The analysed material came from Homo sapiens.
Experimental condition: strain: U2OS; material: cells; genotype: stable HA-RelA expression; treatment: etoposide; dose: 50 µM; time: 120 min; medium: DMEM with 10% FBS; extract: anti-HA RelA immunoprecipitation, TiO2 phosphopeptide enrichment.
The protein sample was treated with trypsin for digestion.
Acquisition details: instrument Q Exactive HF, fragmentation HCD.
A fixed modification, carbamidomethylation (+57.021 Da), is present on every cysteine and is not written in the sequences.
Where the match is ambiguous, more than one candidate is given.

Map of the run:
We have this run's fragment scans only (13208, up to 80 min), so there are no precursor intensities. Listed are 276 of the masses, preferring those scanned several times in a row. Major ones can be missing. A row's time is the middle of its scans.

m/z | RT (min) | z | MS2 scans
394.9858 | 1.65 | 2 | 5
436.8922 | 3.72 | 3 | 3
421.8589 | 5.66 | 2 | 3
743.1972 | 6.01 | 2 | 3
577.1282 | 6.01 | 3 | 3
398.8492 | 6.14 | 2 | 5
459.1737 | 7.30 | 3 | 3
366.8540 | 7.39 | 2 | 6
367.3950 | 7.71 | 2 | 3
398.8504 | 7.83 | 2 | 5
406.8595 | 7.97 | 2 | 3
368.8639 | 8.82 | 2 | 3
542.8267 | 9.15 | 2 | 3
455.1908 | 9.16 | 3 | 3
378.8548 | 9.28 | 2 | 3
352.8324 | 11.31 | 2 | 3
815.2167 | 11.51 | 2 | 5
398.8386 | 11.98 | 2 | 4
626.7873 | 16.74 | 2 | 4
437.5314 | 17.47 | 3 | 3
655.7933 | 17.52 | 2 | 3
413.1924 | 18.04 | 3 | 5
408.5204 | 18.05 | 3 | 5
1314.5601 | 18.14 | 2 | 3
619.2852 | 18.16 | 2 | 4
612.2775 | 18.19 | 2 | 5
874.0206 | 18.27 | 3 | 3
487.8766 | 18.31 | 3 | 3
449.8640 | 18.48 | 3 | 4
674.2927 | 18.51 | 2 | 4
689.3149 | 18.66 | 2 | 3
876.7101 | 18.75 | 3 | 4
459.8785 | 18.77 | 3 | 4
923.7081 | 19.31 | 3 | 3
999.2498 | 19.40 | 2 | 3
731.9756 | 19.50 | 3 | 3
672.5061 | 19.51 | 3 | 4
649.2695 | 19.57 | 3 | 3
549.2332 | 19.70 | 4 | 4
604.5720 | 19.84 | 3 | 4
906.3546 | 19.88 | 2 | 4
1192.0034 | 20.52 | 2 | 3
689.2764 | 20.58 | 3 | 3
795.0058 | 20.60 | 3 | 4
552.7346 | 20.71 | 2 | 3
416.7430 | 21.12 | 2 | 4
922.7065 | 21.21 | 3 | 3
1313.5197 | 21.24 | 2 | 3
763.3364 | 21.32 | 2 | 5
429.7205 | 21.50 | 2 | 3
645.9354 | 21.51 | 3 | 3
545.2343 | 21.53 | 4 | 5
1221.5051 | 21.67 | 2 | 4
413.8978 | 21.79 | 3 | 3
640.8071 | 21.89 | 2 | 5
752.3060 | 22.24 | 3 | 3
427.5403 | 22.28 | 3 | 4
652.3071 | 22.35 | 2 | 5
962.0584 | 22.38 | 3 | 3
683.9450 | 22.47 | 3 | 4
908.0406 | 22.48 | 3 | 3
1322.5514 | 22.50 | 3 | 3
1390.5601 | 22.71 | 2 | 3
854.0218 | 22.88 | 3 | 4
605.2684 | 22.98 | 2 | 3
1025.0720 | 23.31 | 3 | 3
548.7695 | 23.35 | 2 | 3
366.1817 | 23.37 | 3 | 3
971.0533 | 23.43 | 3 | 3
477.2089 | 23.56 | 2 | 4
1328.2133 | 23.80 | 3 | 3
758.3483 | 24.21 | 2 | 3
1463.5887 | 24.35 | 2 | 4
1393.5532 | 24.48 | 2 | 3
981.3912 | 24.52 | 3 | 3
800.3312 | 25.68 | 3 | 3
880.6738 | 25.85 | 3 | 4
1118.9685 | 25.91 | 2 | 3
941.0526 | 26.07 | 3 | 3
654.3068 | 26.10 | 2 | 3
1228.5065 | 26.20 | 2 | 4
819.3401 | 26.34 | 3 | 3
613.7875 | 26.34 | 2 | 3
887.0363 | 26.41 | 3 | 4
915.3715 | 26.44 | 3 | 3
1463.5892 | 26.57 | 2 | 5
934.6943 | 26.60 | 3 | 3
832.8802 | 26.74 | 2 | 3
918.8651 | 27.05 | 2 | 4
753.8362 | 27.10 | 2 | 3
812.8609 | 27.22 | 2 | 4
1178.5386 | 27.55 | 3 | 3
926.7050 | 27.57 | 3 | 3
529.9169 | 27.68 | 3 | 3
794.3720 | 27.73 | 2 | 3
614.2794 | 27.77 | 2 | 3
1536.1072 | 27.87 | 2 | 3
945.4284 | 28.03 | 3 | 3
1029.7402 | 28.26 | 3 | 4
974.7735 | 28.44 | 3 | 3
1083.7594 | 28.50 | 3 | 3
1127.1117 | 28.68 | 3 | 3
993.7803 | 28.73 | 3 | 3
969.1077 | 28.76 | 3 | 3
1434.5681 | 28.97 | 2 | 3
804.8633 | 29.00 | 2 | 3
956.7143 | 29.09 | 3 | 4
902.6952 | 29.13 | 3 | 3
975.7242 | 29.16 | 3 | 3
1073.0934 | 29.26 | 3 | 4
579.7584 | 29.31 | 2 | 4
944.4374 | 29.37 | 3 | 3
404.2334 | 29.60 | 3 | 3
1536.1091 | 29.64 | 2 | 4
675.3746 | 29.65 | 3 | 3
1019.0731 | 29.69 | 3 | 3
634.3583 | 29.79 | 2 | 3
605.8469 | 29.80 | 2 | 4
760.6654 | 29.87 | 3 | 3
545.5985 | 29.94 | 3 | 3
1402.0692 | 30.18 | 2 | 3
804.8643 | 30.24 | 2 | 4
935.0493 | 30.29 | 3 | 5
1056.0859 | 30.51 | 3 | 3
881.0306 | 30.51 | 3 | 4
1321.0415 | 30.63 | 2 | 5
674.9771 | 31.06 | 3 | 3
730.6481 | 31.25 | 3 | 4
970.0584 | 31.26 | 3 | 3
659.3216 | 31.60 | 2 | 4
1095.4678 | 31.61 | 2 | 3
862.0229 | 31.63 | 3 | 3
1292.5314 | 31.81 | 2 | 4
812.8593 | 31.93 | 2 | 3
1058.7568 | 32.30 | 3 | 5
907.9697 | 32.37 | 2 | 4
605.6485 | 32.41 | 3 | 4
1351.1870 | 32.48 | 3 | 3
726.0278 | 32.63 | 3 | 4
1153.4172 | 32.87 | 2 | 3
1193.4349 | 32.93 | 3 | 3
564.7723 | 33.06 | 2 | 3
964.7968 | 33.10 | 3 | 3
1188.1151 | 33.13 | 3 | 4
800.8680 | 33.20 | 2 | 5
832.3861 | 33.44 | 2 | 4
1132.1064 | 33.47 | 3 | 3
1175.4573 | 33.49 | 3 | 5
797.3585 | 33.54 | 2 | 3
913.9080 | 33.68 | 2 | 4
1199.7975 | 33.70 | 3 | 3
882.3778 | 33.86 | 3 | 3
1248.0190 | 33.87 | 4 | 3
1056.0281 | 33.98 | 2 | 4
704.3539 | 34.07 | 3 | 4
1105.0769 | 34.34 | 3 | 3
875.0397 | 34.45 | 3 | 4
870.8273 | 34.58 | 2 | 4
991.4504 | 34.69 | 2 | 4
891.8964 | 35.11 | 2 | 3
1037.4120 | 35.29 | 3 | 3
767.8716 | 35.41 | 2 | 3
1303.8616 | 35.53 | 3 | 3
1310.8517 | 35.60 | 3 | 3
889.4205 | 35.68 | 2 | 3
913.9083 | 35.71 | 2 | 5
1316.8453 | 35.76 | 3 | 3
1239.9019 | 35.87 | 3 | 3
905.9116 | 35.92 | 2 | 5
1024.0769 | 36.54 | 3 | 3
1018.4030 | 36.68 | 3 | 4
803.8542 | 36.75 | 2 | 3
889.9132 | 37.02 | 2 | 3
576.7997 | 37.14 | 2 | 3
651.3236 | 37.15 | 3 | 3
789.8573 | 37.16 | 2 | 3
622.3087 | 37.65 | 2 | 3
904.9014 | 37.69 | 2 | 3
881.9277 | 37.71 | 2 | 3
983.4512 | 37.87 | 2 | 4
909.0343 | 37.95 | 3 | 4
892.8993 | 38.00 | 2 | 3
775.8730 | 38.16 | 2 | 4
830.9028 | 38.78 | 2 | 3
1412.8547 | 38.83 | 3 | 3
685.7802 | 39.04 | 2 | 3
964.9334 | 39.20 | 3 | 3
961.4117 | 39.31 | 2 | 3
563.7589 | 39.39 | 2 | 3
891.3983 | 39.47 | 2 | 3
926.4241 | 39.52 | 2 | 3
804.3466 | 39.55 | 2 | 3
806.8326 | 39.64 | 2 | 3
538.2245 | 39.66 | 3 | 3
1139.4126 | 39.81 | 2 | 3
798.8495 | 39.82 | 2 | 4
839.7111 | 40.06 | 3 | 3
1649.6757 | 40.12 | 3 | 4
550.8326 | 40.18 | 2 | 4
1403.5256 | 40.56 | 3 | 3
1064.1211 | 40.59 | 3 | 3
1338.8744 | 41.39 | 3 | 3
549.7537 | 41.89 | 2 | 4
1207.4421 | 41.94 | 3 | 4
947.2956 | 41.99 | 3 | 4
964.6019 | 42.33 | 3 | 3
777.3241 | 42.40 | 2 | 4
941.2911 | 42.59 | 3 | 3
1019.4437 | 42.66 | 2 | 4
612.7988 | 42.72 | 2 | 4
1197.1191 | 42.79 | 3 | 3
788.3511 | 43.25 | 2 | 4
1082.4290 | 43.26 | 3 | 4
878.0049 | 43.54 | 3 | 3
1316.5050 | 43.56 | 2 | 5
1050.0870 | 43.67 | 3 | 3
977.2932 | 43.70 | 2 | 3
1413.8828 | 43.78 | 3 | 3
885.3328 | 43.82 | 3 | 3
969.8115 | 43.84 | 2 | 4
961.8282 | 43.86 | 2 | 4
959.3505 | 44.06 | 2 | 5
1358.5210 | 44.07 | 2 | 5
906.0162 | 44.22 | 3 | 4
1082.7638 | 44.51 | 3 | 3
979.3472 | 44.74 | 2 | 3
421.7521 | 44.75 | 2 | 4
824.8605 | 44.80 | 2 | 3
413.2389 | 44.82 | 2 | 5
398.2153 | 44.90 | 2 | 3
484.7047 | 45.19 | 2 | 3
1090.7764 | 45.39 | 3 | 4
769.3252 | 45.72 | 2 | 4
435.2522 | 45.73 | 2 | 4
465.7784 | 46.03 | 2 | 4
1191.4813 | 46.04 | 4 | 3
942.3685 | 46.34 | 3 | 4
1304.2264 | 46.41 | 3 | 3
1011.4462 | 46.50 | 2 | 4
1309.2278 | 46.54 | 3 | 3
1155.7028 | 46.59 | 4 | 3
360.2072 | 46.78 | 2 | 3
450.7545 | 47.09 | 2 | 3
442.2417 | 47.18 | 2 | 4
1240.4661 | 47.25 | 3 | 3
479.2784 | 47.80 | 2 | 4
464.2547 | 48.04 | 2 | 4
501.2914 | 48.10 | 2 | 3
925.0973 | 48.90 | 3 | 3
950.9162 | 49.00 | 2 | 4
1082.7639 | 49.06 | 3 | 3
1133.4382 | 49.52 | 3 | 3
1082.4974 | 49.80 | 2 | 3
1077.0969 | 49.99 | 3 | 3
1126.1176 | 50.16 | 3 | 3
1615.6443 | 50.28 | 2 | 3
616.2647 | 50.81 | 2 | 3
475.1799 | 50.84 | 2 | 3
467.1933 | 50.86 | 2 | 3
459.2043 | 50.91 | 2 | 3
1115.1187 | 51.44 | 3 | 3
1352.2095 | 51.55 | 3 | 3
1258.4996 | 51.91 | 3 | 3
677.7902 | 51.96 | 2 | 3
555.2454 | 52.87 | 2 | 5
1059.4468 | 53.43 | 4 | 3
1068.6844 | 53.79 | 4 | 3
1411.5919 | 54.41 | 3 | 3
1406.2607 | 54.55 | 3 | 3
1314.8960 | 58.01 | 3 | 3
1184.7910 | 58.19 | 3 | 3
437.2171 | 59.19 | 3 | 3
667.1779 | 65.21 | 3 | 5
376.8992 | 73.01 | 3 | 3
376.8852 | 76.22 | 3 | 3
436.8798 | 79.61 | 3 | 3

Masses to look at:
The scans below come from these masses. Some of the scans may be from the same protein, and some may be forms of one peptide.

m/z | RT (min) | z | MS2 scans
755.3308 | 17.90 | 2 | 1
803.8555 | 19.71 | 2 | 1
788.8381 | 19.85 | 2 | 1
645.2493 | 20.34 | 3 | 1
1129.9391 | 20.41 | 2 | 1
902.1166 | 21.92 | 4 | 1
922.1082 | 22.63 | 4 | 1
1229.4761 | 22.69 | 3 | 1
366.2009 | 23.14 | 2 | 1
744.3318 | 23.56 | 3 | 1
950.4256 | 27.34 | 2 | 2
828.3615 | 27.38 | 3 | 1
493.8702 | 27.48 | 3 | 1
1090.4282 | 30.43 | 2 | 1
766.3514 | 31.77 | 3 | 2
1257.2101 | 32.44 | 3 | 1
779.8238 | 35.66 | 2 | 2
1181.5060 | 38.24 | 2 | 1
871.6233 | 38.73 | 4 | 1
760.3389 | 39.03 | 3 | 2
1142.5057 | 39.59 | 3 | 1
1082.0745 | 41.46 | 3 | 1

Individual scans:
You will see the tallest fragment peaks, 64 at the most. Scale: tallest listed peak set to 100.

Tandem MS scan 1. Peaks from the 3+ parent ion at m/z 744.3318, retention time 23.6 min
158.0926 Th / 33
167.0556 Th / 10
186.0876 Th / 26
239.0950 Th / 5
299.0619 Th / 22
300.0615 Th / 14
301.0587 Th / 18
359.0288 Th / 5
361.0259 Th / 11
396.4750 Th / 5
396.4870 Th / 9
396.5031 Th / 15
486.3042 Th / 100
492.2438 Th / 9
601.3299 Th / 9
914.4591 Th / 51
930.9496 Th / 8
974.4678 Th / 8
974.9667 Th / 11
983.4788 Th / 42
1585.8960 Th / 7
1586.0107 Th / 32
Ranking:
1. NASSSQASTSTKS[+79.9663]PSEDPLTR: 85%
Annotation: 486.3042: y4+, 601.3299: y5+, 914.4591: y8+, 186.0876: b2+, 983.4788: y9-H3PO4+, 492.2438: y9-H3PO4++, 930.9496: y18-H3PO4++, 974.4678: y19-H3PO4++, 158.0926: a2+, 974.9667: y19-H3PO4++ 13C

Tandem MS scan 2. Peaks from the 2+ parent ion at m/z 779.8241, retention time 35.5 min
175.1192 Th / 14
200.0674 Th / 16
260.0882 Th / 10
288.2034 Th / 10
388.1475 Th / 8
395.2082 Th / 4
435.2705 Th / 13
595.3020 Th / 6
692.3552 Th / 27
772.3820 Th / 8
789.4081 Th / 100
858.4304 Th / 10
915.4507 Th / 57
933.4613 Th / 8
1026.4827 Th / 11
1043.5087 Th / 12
Ranking:
1. ASSGDQGS[+79.9663]PPCFLR: 99%
Annotation: 175.1192: y1+, 288.2034: y2+, 435.2705: y3+, 595.3020: y4+, 692.3552: y5+, 789.4081: y6+, 772.3820: y6-NH3+, 858.4304: y7-H3PO4+, 915.4507: y8-H3PO4+, 1043.5087: y9-H3PO4+, 260.0882: int SGD, 388.1475: int SGDQ

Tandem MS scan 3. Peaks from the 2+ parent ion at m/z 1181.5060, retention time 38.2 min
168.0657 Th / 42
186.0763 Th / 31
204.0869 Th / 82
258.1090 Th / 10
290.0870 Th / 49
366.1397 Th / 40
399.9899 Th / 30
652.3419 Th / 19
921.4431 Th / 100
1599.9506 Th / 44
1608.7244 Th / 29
Ranking:
1. EQIS[+79.9663]SEPEDFAQPGDVYSQR: 40%
2. EQISS[+79.9663]EPEDFAQPGDVYSQR: 20%
Annotation (best match): 652.3419: y5+, 921.4431: y8+, 1608.7244: y14+, 258.1090: b2+

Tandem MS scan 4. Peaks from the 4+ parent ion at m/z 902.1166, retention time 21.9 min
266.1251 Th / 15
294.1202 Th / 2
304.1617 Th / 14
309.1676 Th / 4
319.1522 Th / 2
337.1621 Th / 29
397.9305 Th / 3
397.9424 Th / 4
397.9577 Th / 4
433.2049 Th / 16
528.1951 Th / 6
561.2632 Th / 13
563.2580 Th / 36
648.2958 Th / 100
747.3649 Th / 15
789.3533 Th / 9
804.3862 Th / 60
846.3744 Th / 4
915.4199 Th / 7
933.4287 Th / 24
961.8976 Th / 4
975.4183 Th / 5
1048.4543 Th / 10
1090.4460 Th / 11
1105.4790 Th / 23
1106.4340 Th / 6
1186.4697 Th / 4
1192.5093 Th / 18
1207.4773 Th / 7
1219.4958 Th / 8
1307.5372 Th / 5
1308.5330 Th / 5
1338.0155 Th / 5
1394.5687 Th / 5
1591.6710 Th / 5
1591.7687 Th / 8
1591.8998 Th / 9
Ranking:
1. AHGAPEPEGEDEKSGPCSSSSDSDSGDEGVSQEER: 98%
Annotation: 304.1617: y2+, 433.2049: y3+, 561.2632: y4+, 648.2958: y5+, 747.3649: y6+, 804.3862: y7+, 933.4287: y8+, 1048.4543: y9+, 1105.4790: y10+, 1192.5093: y11+, 1307.5372: y12+, 1394.5687: y13+, 266.1251: b3+, 337.1621: b4+, 563.2580: b6+, 789.3533: b8+, 846.3744: b9+, 975.4183: b10+, 1090.4460: b11+, 1219.4958: b12+, 961.8976: b19++, 1106.4340: b22++, 1207.4773: b24++, 915.4199: y8-H2O+, 319.1522: b4-H2O+, 309.1676: a4+, 528.1951: int PEGED, 1308.5330: y12+ 13C

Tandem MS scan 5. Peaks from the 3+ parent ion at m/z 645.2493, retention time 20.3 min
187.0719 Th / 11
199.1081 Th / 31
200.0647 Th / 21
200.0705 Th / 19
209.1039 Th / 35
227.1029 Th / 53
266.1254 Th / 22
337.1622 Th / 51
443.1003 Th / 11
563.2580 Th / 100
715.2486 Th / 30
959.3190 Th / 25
Against scan 4, the neutral mass is about 1671.71 Da lighter. Recurring here: that scan's b3+, b4+ and b6+.
Ranking:
1. AHGAPEPEGEDEKSGPCS[+79.9663]: 85%
Annotation: 443.1003: y3+, 715.2486: y6+, 959.3190: y8+, 209.1039: b2+, 266.1254: b3+, 337.1622: b4+, 563.2580: b6+, 187.0719: int EG, 199.1081: int PE-CO, 227.1029: int PE

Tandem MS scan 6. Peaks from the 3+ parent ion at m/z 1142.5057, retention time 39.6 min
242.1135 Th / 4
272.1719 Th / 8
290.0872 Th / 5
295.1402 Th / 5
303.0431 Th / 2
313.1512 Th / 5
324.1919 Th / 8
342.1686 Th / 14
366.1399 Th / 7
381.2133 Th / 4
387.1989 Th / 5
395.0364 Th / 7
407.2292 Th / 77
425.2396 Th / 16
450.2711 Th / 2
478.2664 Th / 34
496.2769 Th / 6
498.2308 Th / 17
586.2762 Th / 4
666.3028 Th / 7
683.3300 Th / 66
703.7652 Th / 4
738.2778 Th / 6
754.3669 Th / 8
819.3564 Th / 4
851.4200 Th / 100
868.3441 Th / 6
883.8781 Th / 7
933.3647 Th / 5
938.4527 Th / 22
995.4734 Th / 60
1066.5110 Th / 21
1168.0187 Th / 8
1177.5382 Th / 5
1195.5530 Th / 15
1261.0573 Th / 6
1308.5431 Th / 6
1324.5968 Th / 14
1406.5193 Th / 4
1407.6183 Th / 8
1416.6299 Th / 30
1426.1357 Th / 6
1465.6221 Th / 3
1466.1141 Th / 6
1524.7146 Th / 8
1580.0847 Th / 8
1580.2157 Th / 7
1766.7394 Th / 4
Ranking:
1. [-17.0265]-QVLTAPGSAGQPRS[+79.9663]EDEDSLEEAGSPAPGPCPR: 65%
2. [-17.0265]-QVLTAPGSAGQPRSEDEDS[+79.9663]LEEAGSPAPGPCPR: 15%
3. [-17.0265]-QVLTAPGS[+79.9663]AGQPRSEDEDSLEEAGSPAPGPCPR: 10%
Annotation (best match): 272.1719: y2+, 586.2762: y5+, 683.3300: y6+, 342.1686: y6++, 754.3669: y7+, 851.4200: y8+, 938.4527: y9+, 995.4734: y10+, 1066.5110: y11+, 1195.5530: y12+, 1324.5968: y13+, 1524.7146: y15+, 1465.6221: y28++, 324.1919: b3+, 425.2396: b4+, 496.2769: b5+, 666.3028: y6-NH3+, 1177.5382: y12-H2O+, 1168.0187: y22-H3PO4++, 1416.6299: y28-H3PO4++, 407.2292: b4-H2O+, 478.2664: b5-H2O+, 242.1135: int PGS, 313.1512: int APGS, 498.2308: int PGSAGQ, 1466.1141: y28++ 13C

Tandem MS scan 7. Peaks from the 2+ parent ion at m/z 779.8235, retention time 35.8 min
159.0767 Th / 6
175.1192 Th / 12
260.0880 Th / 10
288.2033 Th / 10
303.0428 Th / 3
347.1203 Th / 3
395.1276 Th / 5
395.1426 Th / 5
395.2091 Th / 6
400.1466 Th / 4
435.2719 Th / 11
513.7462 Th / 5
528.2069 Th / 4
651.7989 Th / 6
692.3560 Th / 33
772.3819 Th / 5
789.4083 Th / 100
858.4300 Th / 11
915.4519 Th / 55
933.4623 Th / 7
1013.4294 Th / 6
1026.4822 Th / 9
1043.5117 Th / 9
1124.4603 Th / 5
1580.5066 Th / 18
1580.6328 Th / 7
Same precursor as scan 2 and at about the same time. Recurring here: that scan's y1+, y2+, y3+, y5+ and y6+.
Ranking:
1. ASSGDQGS[+79.9663]PPCFLR: 99%
Annotation: 175.1192: y1+, 288.2033: y2+, 435.2719: y3+, 692.3560: y5+, 789.4083: y6+, 1013.4294: y8+, 159.0767: b2+, 772.3819: y6-NH3+, 858.4300: y7-H3PO4+, 915.4519: y8-H3PO4+, 1043.5117: y9-H3PO4+, 1124.4603: y9-NH3+, 651.7989: y12-H3PO4++, 400.1466: b5-H2O+, 528.2069: b6-H2O+, 260.0880: int SGD, 347.1203: int SSGD

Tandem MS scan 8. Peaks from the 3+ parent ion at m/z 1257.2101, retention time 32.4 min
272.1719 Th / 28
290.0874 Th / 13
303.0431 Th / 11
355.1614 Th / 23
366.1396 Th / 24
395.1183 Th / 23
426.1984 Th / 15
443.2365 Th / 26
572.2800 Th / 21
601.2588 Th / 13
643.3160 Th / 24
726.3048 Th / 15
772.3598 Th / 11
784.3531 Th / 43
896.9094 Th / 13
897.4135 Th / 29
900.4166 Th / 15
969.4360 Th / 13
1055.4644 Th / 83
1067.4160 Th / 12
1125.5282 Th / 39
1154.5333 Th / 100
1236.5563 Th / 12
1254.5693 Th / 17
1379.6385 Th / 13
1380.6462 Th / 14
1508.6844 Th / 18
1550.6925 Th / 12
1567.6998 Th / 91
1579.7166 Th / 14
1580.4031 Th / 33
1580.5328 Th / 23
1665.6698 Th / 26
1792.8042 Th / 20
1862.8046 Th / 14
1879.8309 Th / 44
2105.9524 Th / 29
Ranking:
1. AEEDRPLEDVPQEAEGNPQPSEEGVS[+79.9663]QEAEGNPR: 99%
Annotation: 272.1719: y2+, 443.2365: y4+, 572.2800: y5+, 643.3160: y6+, 772.3598: y7+, 900.4166: y8+, 1067.4160: y9+, 1665.6698: y15+, 601.2588: b5+, 1055.4644: b9+, 1154.5333: b10+, 1379.6385: b12+, 1508.6844: b13+, 1579.7166: b14+, 1879.8309: b17+, 969.4360: y9-H3PO4+, 1125.5282: y11-H3PO4+, 1254.5693: y12-H3PO4+, 1567.6998: y15-H3PO4+, 784.3531: y15-H3PO4++, 1792.8042: y17-H3PO4+, 896.9094: y17-H3PO4++, 1862.8046: b17-NH3+, 1550.6925: b29-H3PO4++, 355.1614: int PQE, 426.1984: int PQEA, 1380.6462: b12+ 13C

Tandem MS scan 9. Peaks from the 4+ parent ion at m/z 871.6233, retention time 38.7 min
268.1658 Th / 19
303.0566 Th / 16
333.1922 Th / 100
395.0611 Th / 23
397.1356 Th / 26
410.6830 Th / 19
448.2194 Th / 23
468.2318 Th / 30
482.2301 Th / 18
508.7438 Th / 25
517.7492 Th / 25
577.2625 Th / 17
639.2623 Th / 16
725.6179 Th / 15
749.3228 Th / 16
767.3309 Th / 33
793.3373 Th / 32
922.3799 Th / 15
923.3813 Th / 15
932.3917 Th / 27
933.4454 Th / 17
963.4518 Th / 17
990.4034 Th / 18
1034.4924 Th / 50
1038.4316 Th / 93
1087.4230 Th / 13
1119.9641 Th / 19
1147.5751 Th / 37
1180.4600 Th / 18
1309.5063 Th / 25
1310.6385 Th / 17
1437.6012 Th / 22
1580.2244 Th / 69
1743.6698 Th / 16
Ranking:
1. TPDTNHTPVALYPDS[+79.9663]DLEKEEEESEEDWK: 99%
Annotation: 333.1922: y2+, 448.2194: y3+, 577.2625: y4+, 793.3373: y6+, 922.3799: y7+, 1180.4600: y9+, 1309.5063: y10+, 1437.6012: y11+, 1087.4230: y17++, 767.3309: b7+, 963.4518: b9+, 482.2301: b9++, 1034.4924: b10+, 517.7492: b10++, 1147.5751: b11+, 1310.6385: b12+, 932.3917: y15-H3PO4++, 1038.4316: y17-H3PO4++, 1119.9641: y18-H3PO4++, 749.3228: b7-H2O+, 508.7438: b10-H2O++, 268.1658: int PVA, 923.3813: y7+ 13C

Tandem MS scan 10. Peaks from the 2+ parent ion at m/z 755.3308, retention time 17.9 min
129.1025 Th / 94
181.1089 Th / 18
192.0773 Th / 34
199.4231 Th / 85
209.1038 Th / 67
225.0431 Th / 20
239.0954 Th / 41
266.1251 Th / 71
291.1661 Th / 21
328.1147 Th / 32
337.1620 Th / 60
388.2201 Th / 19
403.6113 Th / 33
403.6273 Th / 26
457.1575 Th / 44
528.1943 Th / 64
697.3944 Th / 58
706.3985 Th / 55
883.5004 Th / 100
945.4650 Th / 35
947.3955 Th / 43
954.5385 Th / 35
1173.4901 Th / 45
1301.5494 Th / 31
Compared with scan 5, this peptide measures about 424.08 Da lighter. The peaks in common include that scan's b2+, b3+ and b4+. Moved by the same mass: that scan's y6+ to 291.1661 (y3+ here).
Ranking:
1. AHGAPEPEGEDEKSG: 90%
Annotation: 291.1661: y3+, 947.3955: y9+, 1173.4901: y11+, 1301.5494: y13+, 209.1038: b2+, 266.1251: b3+, 337.1620: b4+, 181.1089: a2+, 528.1943: int PEGED

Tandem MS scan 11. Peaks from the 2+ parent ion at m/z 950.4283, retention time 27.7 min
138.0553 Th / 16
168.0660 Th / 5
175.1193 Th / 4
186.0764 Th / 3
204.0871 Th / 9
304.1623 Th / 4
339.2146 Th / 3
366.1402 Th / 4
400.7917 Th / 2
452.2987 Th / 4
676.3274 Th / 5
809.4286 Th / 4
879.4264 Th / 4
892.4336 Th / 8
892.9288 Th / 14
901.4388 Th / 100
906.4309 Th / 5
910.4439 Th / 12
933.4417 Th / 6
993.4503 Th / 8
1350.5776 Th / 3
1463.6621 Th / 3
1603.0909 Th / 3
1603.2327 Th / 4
Ranking:
1. RLS[+79.9663]LGQGDSTEAATEER: 90%
Annotation: 175.1193: y1+, 304.1623: y2+, 676.3274: y6+, 993.4503: y9+, 1350.5776: y13+, 1463.6621: y14+, 339.2146: b3-H3PO4+, 452.2987: b4-H3PO4+, 809.4286: b8-H3PO4+, 901.4388: p-H3PO4++

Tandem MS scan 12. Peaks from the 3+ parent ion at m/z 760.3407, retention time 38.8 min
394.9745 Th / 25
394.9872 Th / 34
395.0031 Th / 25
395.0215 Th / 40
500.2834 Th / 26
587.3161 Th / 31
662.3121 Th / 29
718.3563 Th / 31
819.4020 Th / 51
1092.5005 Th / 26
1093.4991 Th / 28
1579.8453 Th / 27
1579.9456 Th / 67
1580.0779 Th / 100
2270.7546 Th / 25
Ranking:
1. [-17.0265]-QQTQQVQS[+79.9663]PVDSATMSPVER: 80%
2. [-17.0265]-QQT[+79.9663]QQVQSPVDSATMSPVER: 10%
Annotation (best match): 500.2834: y4+, 587.3161: y5+, 718.3563: y6+, 819.4020: y7+, 1092.5005: y10+, 1093.4991: y10+ 13C

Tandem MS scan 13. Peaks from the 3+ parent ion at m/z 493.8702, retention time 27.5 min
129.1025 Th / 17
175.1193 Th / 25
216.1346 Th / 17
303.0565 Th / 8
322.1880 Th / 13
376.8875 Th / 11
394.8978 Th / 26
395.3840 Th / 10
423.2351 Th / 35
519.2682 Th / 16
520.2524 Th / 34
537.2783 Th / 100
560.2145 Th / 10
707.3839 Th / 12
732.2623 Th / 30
Ranking:
1. SKS[+79.9663]CDDGLNTFR: 90%
2. S[+79.9663]KSCDDGLNTFR: 10%
Annotation (best match): 175.1193: y1+, 322.1880: y2+, 423.2351: y3+, 537.2783: y4+, 707.3839: y6+, 216.1346: b2+, 519.2682: y4-H2O+, 520.2524: y4-NH3+, 560.2145: b5-H3PO4+, 732.2623: b7-H3PO4+

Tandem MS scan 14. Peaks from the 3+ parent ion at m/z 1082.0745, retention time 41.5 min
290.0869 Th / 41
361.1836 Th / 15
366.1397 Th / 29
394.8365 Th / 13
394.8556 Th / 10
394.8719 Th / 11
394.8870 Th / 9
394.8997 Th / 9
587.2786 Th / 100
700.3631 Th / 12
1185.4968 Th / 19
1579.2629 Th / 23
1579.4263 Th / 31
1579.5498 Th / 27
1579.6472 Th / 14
Ranking:
1. YDTNNNEEEEGEQFDFDS[+79.9663]GDEIPEADR: 60%
Annotation: 361.1836: y3+, 587.2786: y5+, 700.3631: y6+, 1185.4968: y11-H3PO4+

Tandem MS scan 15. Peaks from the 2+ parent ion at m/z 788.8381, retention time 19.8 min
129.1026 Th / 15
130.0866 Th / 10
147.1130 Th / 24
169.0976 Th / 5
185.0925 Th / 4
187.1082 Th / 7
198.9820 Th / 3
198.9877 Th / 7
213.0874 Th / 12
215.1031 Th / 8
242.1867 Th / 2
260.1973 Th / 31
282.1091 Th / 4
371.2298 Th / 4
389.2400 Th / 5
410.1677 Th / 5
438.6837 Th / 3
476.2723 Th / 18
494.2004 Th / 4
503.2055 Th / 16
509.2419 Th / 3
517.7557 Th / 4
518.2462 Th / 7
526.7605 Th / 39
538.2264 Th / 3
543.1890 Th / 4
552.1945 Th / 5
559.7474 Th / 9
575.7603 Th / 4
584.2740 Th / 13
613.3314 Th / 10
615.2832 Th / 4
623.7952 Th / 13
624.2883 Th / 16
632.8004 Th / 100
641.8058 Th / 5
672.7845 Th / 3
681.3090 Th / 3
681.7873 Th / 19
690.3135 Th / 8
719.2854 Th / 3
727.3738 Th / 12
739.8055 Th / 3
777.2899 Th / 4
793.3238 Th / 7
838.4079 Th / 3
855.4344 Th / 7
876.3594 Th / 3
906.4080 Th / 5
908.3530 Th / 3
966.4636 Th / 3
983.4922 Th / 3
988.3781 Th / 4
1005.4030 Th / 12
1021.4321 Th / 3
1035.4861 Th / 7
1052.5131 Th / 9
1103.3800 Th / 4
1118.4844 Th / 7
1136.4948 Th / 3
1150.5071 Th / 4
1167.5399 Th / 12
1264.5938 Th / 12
Ranking:
1. VDPDS[+79.9663]QQNHSEIK: 99%
Annotation: 147.1130: y1+, 260.1973: y2+, 389.2400: y3+, 476.2723: y4+, 613.3314: y5+, 727.3738: y6+, 855.4344: y7+, 983.4922: y8+, 681.7873: y11++, 215.1031: b2+, 129.1026: y1-H2O+, 130.0866: y1-NH3+, 242.1867: y2-H2O+, 371.2298: y3-H2O+, 838.4079: y7-NH3+, 966.4636: y8-NH3+, 1052.5131: y9-H3PO4+, 526.7605: y9-H3PO4++, 1167.5399: y10-H3PO4+, 584.2740: y10-H3PO4++, 1264.5938: y11-H3PO4+, 632.8004: y11-H3PO4++, 672.7845: y11-H2O++, 690.3135: y12-H3PO4++, 187.1082: a2+, 185.0925: int DP-CO, 213.0874: int DP

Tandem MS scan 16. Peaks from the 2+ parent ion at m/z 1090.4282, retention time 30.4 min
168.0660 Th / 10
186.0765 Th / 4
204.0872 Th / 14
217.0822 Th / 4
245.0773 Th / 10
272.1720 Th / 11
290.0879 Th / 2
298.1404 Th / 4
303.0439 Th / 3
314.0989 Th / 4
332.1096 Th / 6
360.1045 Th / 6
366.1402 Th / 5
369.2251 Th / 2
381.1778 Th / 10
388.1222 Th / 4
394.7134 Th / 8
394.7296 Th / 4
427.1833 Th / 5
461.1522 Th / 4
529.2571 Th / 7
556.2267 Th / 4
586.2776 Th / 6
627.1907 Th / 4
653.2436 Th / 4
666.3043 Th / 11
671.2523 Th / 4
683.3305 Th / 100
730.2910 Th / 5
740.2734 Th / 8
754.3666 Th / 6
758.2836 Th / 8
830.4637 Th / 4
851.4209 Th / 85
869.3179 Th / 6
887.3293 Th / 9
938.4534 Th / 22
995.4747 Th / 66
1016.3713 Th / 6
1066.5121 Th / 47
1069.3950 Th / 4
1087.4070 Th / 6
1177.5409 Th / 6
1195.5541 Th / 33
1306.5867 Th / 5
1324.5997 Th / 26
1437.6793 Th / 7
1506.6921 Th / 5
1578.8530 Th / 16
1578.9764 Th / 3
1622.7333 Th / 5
Ranking:
1. SEDEDS[+79.9663]LEEAGSPAPGPCPR: 99%
Annotation: 272.1720: y2+, 529.2571: y4+, 586.2776: y5+, 683.3305: y6+, 754.3666: y7+, 851.4209: y8+, 938.4534: y9+, 995.4747: y10+, 1066.5121: y11+, 1195.5541: y12+, 1324.5997: y13+, 1437.6793: y14+, 217.0822: b2+, 332.1096: b3+, 461.1522: b4+, 666.3043: y6-NH3+, 1177.5409: y12-H2O+, 1306.5867: y13-H2O+, 1506.6921: y15-H3PO4+, 314.0989: b3-H2O+, 758.2836: b7-H3PO4+, 887.3293: b8-H3PO4+, 1016.3713: b9-H3PO4+, 1087.4070: b10-H3PO4+, 245.0773: int ED, 360.1045: int DED

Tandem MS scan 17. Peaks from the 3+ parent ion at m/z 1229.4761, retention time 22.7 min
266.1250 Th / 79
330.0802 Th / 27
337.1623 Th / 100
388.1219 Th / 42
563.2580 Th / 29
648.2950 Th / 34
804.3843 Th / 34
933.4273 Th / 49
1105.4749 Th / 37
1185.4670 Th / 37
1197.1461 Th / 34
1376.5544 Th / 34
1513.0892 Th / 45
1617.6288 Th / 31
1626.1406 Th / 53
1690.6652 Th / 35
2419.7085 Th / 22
Ranking:
1. AHGAPEPEGEDEKSGPCSSSSDSDS[+79.9663]GDEGVSQEER via the M+1 peak: 40%
2. AHGAPEPEGEDEKSGPCSSSSDS[+79.9663]DSGDEGVSQEER via the M+1 peak: 15%
Annotation (best match): 648.2950: y5+, 804.3843: y7+, 933.4273: y8+, 1105.4749: y10+, 266.1250: b3+, 337.1623: b4+, 563.2580: b6+, 1376.5544: y13-H3PO4+, 1513.0892: y29-H3PO4++, 1626.1406: y31-H3PO4++

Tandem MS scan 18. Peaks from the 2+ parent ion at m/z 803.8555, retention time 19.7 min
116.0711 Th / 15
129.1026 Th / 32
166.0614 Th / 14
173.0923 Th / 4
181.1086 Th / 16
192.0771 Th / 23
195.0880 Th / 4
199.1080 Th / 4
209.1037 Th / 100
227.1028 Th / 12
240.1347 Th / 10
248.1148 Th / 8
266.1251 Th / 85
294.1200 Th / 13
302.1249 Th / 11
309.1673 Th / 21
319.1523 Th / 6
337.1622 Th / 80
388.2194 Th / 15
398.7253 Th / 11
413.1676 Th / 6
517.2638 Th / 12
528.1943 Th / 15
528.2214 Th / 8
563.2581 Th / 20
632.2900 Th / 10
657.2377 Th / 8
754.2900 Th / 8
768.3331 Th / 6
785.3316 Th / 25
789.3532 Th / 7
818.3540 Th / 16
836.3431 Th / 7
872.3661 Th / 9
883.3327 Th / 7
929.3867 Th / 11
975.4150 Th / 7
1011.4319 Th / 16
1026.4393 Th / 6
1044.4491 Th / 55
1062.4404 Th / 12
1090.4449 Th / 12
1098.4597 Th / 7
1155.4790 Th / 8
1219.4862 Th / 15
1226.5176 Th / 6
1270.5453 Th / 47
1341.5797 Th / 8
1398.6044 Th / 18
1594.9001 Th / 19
Against scan 10, the neutral mass is about 97.05 Da heavier. Shared peaks include scan 10's b2+, b3+ and b4+. Moved by the same mass: that scan's y3+ to 388.2194 (y4+ here), y9+ to 1044.4491 (y10+ here), y11+ to 1270.5453 (y12+ here), y13+ to 1398.6044 (y14+ here).
Ranking:
1. AHGAPEPEGEDEKSGP: 99%
Annotation: 116.0711: y1+, 173.0923: y2+, 388.2194: y4+, 517.2638: y5+, 632.2900: y6+, 818.3540: y8+, 1044.4491: y10+, 1270.5453: y12+, 1341.5797: y13+, 1398.6044: y14+, 768.3331: y15++, 209.1037: b2+, 266.1251: b3+, 337.1622: b4+, 563.2581: b6+, 789.3532: b8+, 975.4150: b10+, 1090.4449: b11+, 1219.4862: b12+, 929.3867: y9-H2O+, 1026.4393: y10-H2O+, 1155.4790: y11-H2O+, 248.1148: b3-H2O+, 319.1523: b4-H2O+, 181.1086: a2+, 309.1673: a4+, 195.0880: int HG, 199.1080: int PE-CO, 227.1028: int PE, 413.1676: int EPEG, 528.1943: int PEGED, 657.2377: int PEGEDE

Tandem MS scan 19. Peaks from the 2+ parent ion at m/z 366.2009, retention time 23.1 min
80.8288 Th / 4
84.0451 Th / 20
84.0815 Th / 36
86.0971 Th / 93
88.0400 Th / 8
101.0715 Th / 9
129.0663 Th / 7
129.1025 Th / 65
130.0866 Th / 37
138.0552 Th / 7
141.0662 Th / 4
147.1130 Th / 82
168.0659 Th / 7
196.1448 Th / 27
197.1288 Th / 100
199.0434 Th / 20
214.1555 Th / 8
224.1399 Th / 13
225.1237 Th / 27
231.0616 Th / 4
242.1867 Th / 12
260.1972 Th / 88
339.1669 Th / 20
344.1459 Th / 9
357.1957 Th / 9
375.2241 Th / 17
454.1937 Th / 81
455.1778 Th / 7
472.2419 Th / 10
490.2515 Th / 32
Ranking: not identified

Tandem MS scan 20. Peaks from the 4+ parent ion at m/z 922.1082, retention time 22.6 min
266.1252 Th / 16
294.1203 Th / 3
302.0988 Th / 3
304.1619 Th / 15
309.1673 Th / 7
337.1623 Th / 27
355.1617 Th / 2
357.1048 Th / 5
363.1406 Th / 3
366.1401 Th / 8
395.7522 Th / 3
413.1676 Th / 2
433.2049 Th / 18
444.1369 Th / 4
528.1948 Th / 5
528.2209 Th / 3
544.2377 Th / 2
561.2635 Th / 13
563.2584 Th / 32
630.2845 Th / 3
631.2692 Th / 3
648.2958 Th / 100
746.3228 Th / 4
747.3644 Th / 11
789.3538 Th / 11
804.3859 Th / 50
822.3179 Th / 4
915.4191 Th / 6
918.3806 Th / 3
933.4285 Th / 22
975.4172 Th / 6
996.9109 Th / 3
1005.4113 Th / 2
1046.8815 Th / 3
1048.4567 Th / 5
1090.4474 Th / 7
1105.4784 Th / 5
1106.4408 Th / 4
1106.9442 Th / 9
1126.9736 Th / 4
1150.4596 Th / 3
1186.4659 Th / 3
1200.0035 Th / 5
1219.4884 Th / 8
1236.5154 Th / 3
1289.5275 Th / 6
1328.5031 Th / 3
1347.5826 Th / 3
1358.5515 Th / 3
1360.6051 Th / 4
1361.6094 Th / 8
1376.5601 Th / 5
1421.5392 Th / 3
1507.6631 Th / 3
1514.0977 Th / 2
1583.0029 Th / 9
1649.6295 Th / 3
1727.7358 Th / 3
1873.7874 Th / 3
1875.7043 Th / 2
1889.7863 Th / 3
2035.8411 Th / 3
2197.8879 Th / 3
Relative to scan 4, this peptide measures about 79.97 Da heavier. Shared peaks include that scan's y3+, y4+, y5+, y6+, y7+, y8+, y9+ and y10+.
Ranking:
1. AHGAPEPEGEDEKSGPCSSSSDSDS[+79.9663]GDEGVSQEER: 75%
2. AHGAPEPEGEDEKSGPCSSSSDS[+79.9663]DSGDEGVSQEER: 20%
Annotation (best match): 304.1619: y2+, 433.2049: y3+, 561.2635: y4+, 648.2958: y5+, 747.3644: y6+, 804.3859: y7+, 933.4285: y8+, 1048.4567: y9+, 1105.4784: y10+, 266.1252: b3+, 337.1623: b4+, 563.2584: b6+, 789.3538: b8+, 975.4172: b10+, 1090.4474: b11+, 1219.4884: b12+, 1347.5826: b13+, 746.3228: b15++, 918.3806: b18++, 1005.4113: b20++, 1106.4408: b22++, 544.2377: y4-NH3+, 630.2845: y5-H2O+, 631.2692: y5-NH3+, 915.4191: y8-H2O+, 1289.5275: y12-H3PO4+, 1376.5601: y13-H3PO4+, 1514.0977: b31-H3PO4++, 309.1673: a4+, 302.0988: int GED, 355.1617: int GAPE, 413.1676: int EPEG, 528.1948: int PEGED, 1106.9442: b22++ 13C

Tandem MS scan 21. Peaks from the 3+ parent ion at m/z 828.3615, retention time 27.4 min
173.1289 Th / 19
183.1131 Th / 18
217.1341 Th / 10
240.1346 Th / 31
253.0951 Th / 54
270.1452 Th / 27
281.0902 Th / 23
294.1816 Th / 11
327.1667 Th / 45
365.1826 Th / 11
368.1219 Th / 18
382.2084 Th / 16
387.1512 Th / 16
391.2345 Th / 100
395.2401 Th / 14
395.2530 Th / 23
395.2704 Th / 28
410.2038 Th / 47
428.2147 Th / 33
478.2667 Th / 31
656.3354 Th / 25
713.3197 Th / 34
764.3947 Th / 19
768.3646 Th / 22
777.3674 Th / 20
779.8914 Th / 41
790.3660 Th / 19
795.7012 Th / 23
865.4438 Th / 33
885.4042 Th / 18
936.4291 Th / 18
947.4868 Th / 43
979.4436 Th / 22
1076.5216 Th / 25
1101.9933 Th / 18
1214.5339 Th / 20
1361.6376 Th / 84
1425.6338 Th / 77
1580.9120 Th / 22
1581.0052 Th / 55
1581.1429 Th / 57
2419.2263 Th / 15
Ranking:
1. S[+79.9663]ISGTSTSEKPNSM[+15.9949]DTANTSPFK: 99%
Annotation: 294.1816: y2+, 391.2345: y3+, 478.2667: y4+, 764.3947: y7+, 865.4438: y8+, 1214.5339: y11+, 1425.6338: y13+, 713.3197: y13++, 777.3674: y14++, 885.4042: y16++, 979.4436: y18++, 1101.9933: y21++, 281.0902: b2+, 368.1219: b3+, 1361.6376: y13-CH4SO+, 768.3646: y14-H2O++, 183.1131: b2-H3PO4+, 270.1452: b3-H3PO4+, 327.1667: b4-H3PO4+, 428.2147: b5-H3PO4+, 253.0951: a2+, 795.7012: p-H3PO4+++

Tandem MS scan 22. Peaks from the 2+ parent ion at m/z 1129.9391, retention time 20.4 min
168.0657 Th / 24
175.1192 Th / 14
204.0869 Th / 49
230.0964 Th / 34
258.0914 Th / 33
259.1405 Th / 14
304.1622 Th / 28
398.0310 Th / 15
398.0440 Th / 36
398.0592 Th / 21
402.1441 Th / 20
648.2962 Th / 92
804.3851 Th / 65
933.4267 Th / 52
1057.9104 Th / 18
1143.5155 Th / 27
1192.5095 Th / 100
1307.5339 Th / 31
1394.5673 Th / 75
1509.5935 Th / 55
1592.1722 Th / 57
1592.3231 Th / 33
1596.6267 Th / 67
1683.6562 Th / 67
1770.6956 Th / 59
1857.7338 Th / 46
Relative to scan 4, the neutral mass is about 1346.57 Da lighter. The peaks in common include scan 4's y2+, y5+, y7+, y8+, y11+, y12+ and y13+.
Ranking:
1. SGPCSSSSDSDSGDEGVSQEER: 99%
Annotation: 175.1192: y1+, 304.1622: y2+, 648.2962: y5+, 804.3851: y7+, 933.4267: y8+, 1192.5095: y11+, 1307.5339: y12+, 1394.5673: y13+, 1509.5935: y14+, 1596.6267: y15+, 1683.6562: y16+, 1770.6956: y17+, 1857.7338: y18+, 1057.9104: y20++, 402.1441: b4+, 230.0964: int PC-CO, 258.0914: int PC

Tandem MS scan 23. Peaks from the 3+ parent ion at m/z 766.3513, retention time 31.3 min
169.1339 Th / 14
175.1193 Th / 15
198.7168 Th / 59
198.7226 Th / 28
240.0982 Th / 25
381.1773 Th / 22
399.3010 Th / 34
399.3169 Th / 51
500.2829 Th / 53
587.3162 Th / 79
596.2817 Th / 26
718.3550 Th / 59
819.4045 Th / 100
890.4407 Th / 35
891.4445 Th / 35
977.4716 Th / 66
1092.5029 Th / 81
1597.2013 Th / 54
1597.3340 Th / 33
Ranking:
1. QQTQQVQS[+79.9663]PVDSATMSPVER via the M+1 peak: 80%
2. QQT[+79.9663]QQVQSPVDSATMSPVER via the M+1 peak: 10%
Annotation (best match): 175.1193: y1+, 500.2829: y4+, 587.3162: y5+, 718.3550: y6+, 819.4045: y7+, 890.4407: y8+, 977.4716: y9+, 1092.5029: y10+, 596.2817: y11++, 240.0982: b2-NH3+, 891.4445: y8+ 13C

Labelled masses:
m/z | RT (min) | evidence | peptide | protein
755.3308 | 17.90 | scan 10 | AHGAPEPEGEDEKSG | NFKBIB
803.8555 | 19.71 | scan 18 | AHGAPEPEGEDEKSGP | NFKBIB
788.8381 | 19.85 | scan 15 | VDPDS[+79.9663]QQNHSEIK | NUSAP1
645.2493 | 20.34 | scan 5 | AHGAPEPEGEDEKSGPCS[+79.9663] | NFKBIB
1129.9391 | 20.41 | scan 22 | SGPCSSSSDSDSGDEGVSQEER | a variant or close relative of NFKBIB
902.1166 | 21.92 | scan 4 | AHGAPEPEGEDEKSGPCSSSSDSDSGDEGVSQEER | a variant or close relative of NFKBIB
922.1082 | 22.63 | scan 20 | AHGAPEPEGEDEKSGPCSSSSDSDS[+79.9663]GDEGVSQEER (site uncertain) | a variant or close relative of NFKBIB
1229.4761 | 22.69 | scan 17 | AHGAPEPEGEDEKSGPCSSSSDSDS[+79.9663]GDEGVSQEER via the M+1 peak (only a guess) | a variant or close relative of NFKBIB, if the peptide is right
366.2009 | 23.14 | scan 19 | not assigned | -
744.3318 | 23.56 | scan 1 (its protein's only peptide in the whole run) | NASSSQASTSTKS[+79.9663]PSEDPLTR | MAGEB2 (rests on one peptide)
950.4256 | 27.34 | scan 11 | RLS[+79.9663]LGQGDSTEAATEER | FAM83H
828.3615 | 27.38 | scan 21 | S[+79.9663]ISGTSTSEKPNSM[+15.9949]DTANTSPFK | RASAL2
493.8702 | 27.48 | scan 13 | SKS[+79.9663]CDDGLNTFR (site uncertain) | ARHGAP23
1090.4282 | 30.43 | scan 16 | SEDEDS[+79.9663]LEEAGSPAPGPCPR | KLHDC4
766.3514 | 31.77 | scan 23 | QQTQQVQS[+79.9663]PVDSATMSPVER via the M+1 peak (site uncertain) | RASAL2
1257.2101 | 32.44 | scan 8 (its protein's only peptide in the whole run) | AEEDRPLEDVPQEAEGNPQPSEEGVS[+79.9663]QEAEGNPR | TCEAL8 (rests on one peptide)
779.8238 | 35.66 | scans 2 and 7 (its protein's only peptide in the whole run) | ASSGDQGS[+79.9663]PPCFLR | OBSL1 (rests on one peptide)
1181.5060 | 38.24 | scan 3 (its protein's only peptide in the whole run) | EQIS[+79.9663]SEPEDFAQPGDVYSQR (only a guess) | ZNF407, if the peptide is right (rests on one peptide)
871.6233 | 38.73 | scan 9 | TPDTNHTPVALYPDS[+79.9663]DLEKEEEESEEDWK | NFKBIB
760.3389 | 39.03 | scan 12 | [-17.0265]-QQTQQVQS[+79.9663]PVDSATMSPVER (site uncertain) | RASAL2
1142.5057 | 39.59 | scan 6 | [-17.0265]-QVLTAPGSAGQPRS[+79.9663]EDEDSLEEAGSPAPGPCPR (site uncertain) | KLHDC4
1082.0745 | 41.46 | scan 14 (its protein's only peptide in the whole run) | YDTNNNEEEEGEQFDFDS[+79.9663]GDEIPEADR (uncertain) | ARHGEF10, if the peptide is right (rests on one peptide)

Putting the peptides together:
- Scans 4, 5, 9, 10, 18, 20 and 22: 6 peptides of NF-kappa-B inhibitor beta (NFKBIB, Q15653) or of its close relatives. Scan 17 may belong here too.
- Scans 6 and 16: 2 peptides of Kelch domain-containing protein 4 (KLHDC4, Q8TBB5). These scans cover residues 400-432 of its 520 residues.
- Scans 12, 21 and 23: 2 peptides of Ras GTPase-activating protein nGAP (RASAL2, Q9UJF2). These scans cover residues 16-38 and 939-958 of its 1139 residues.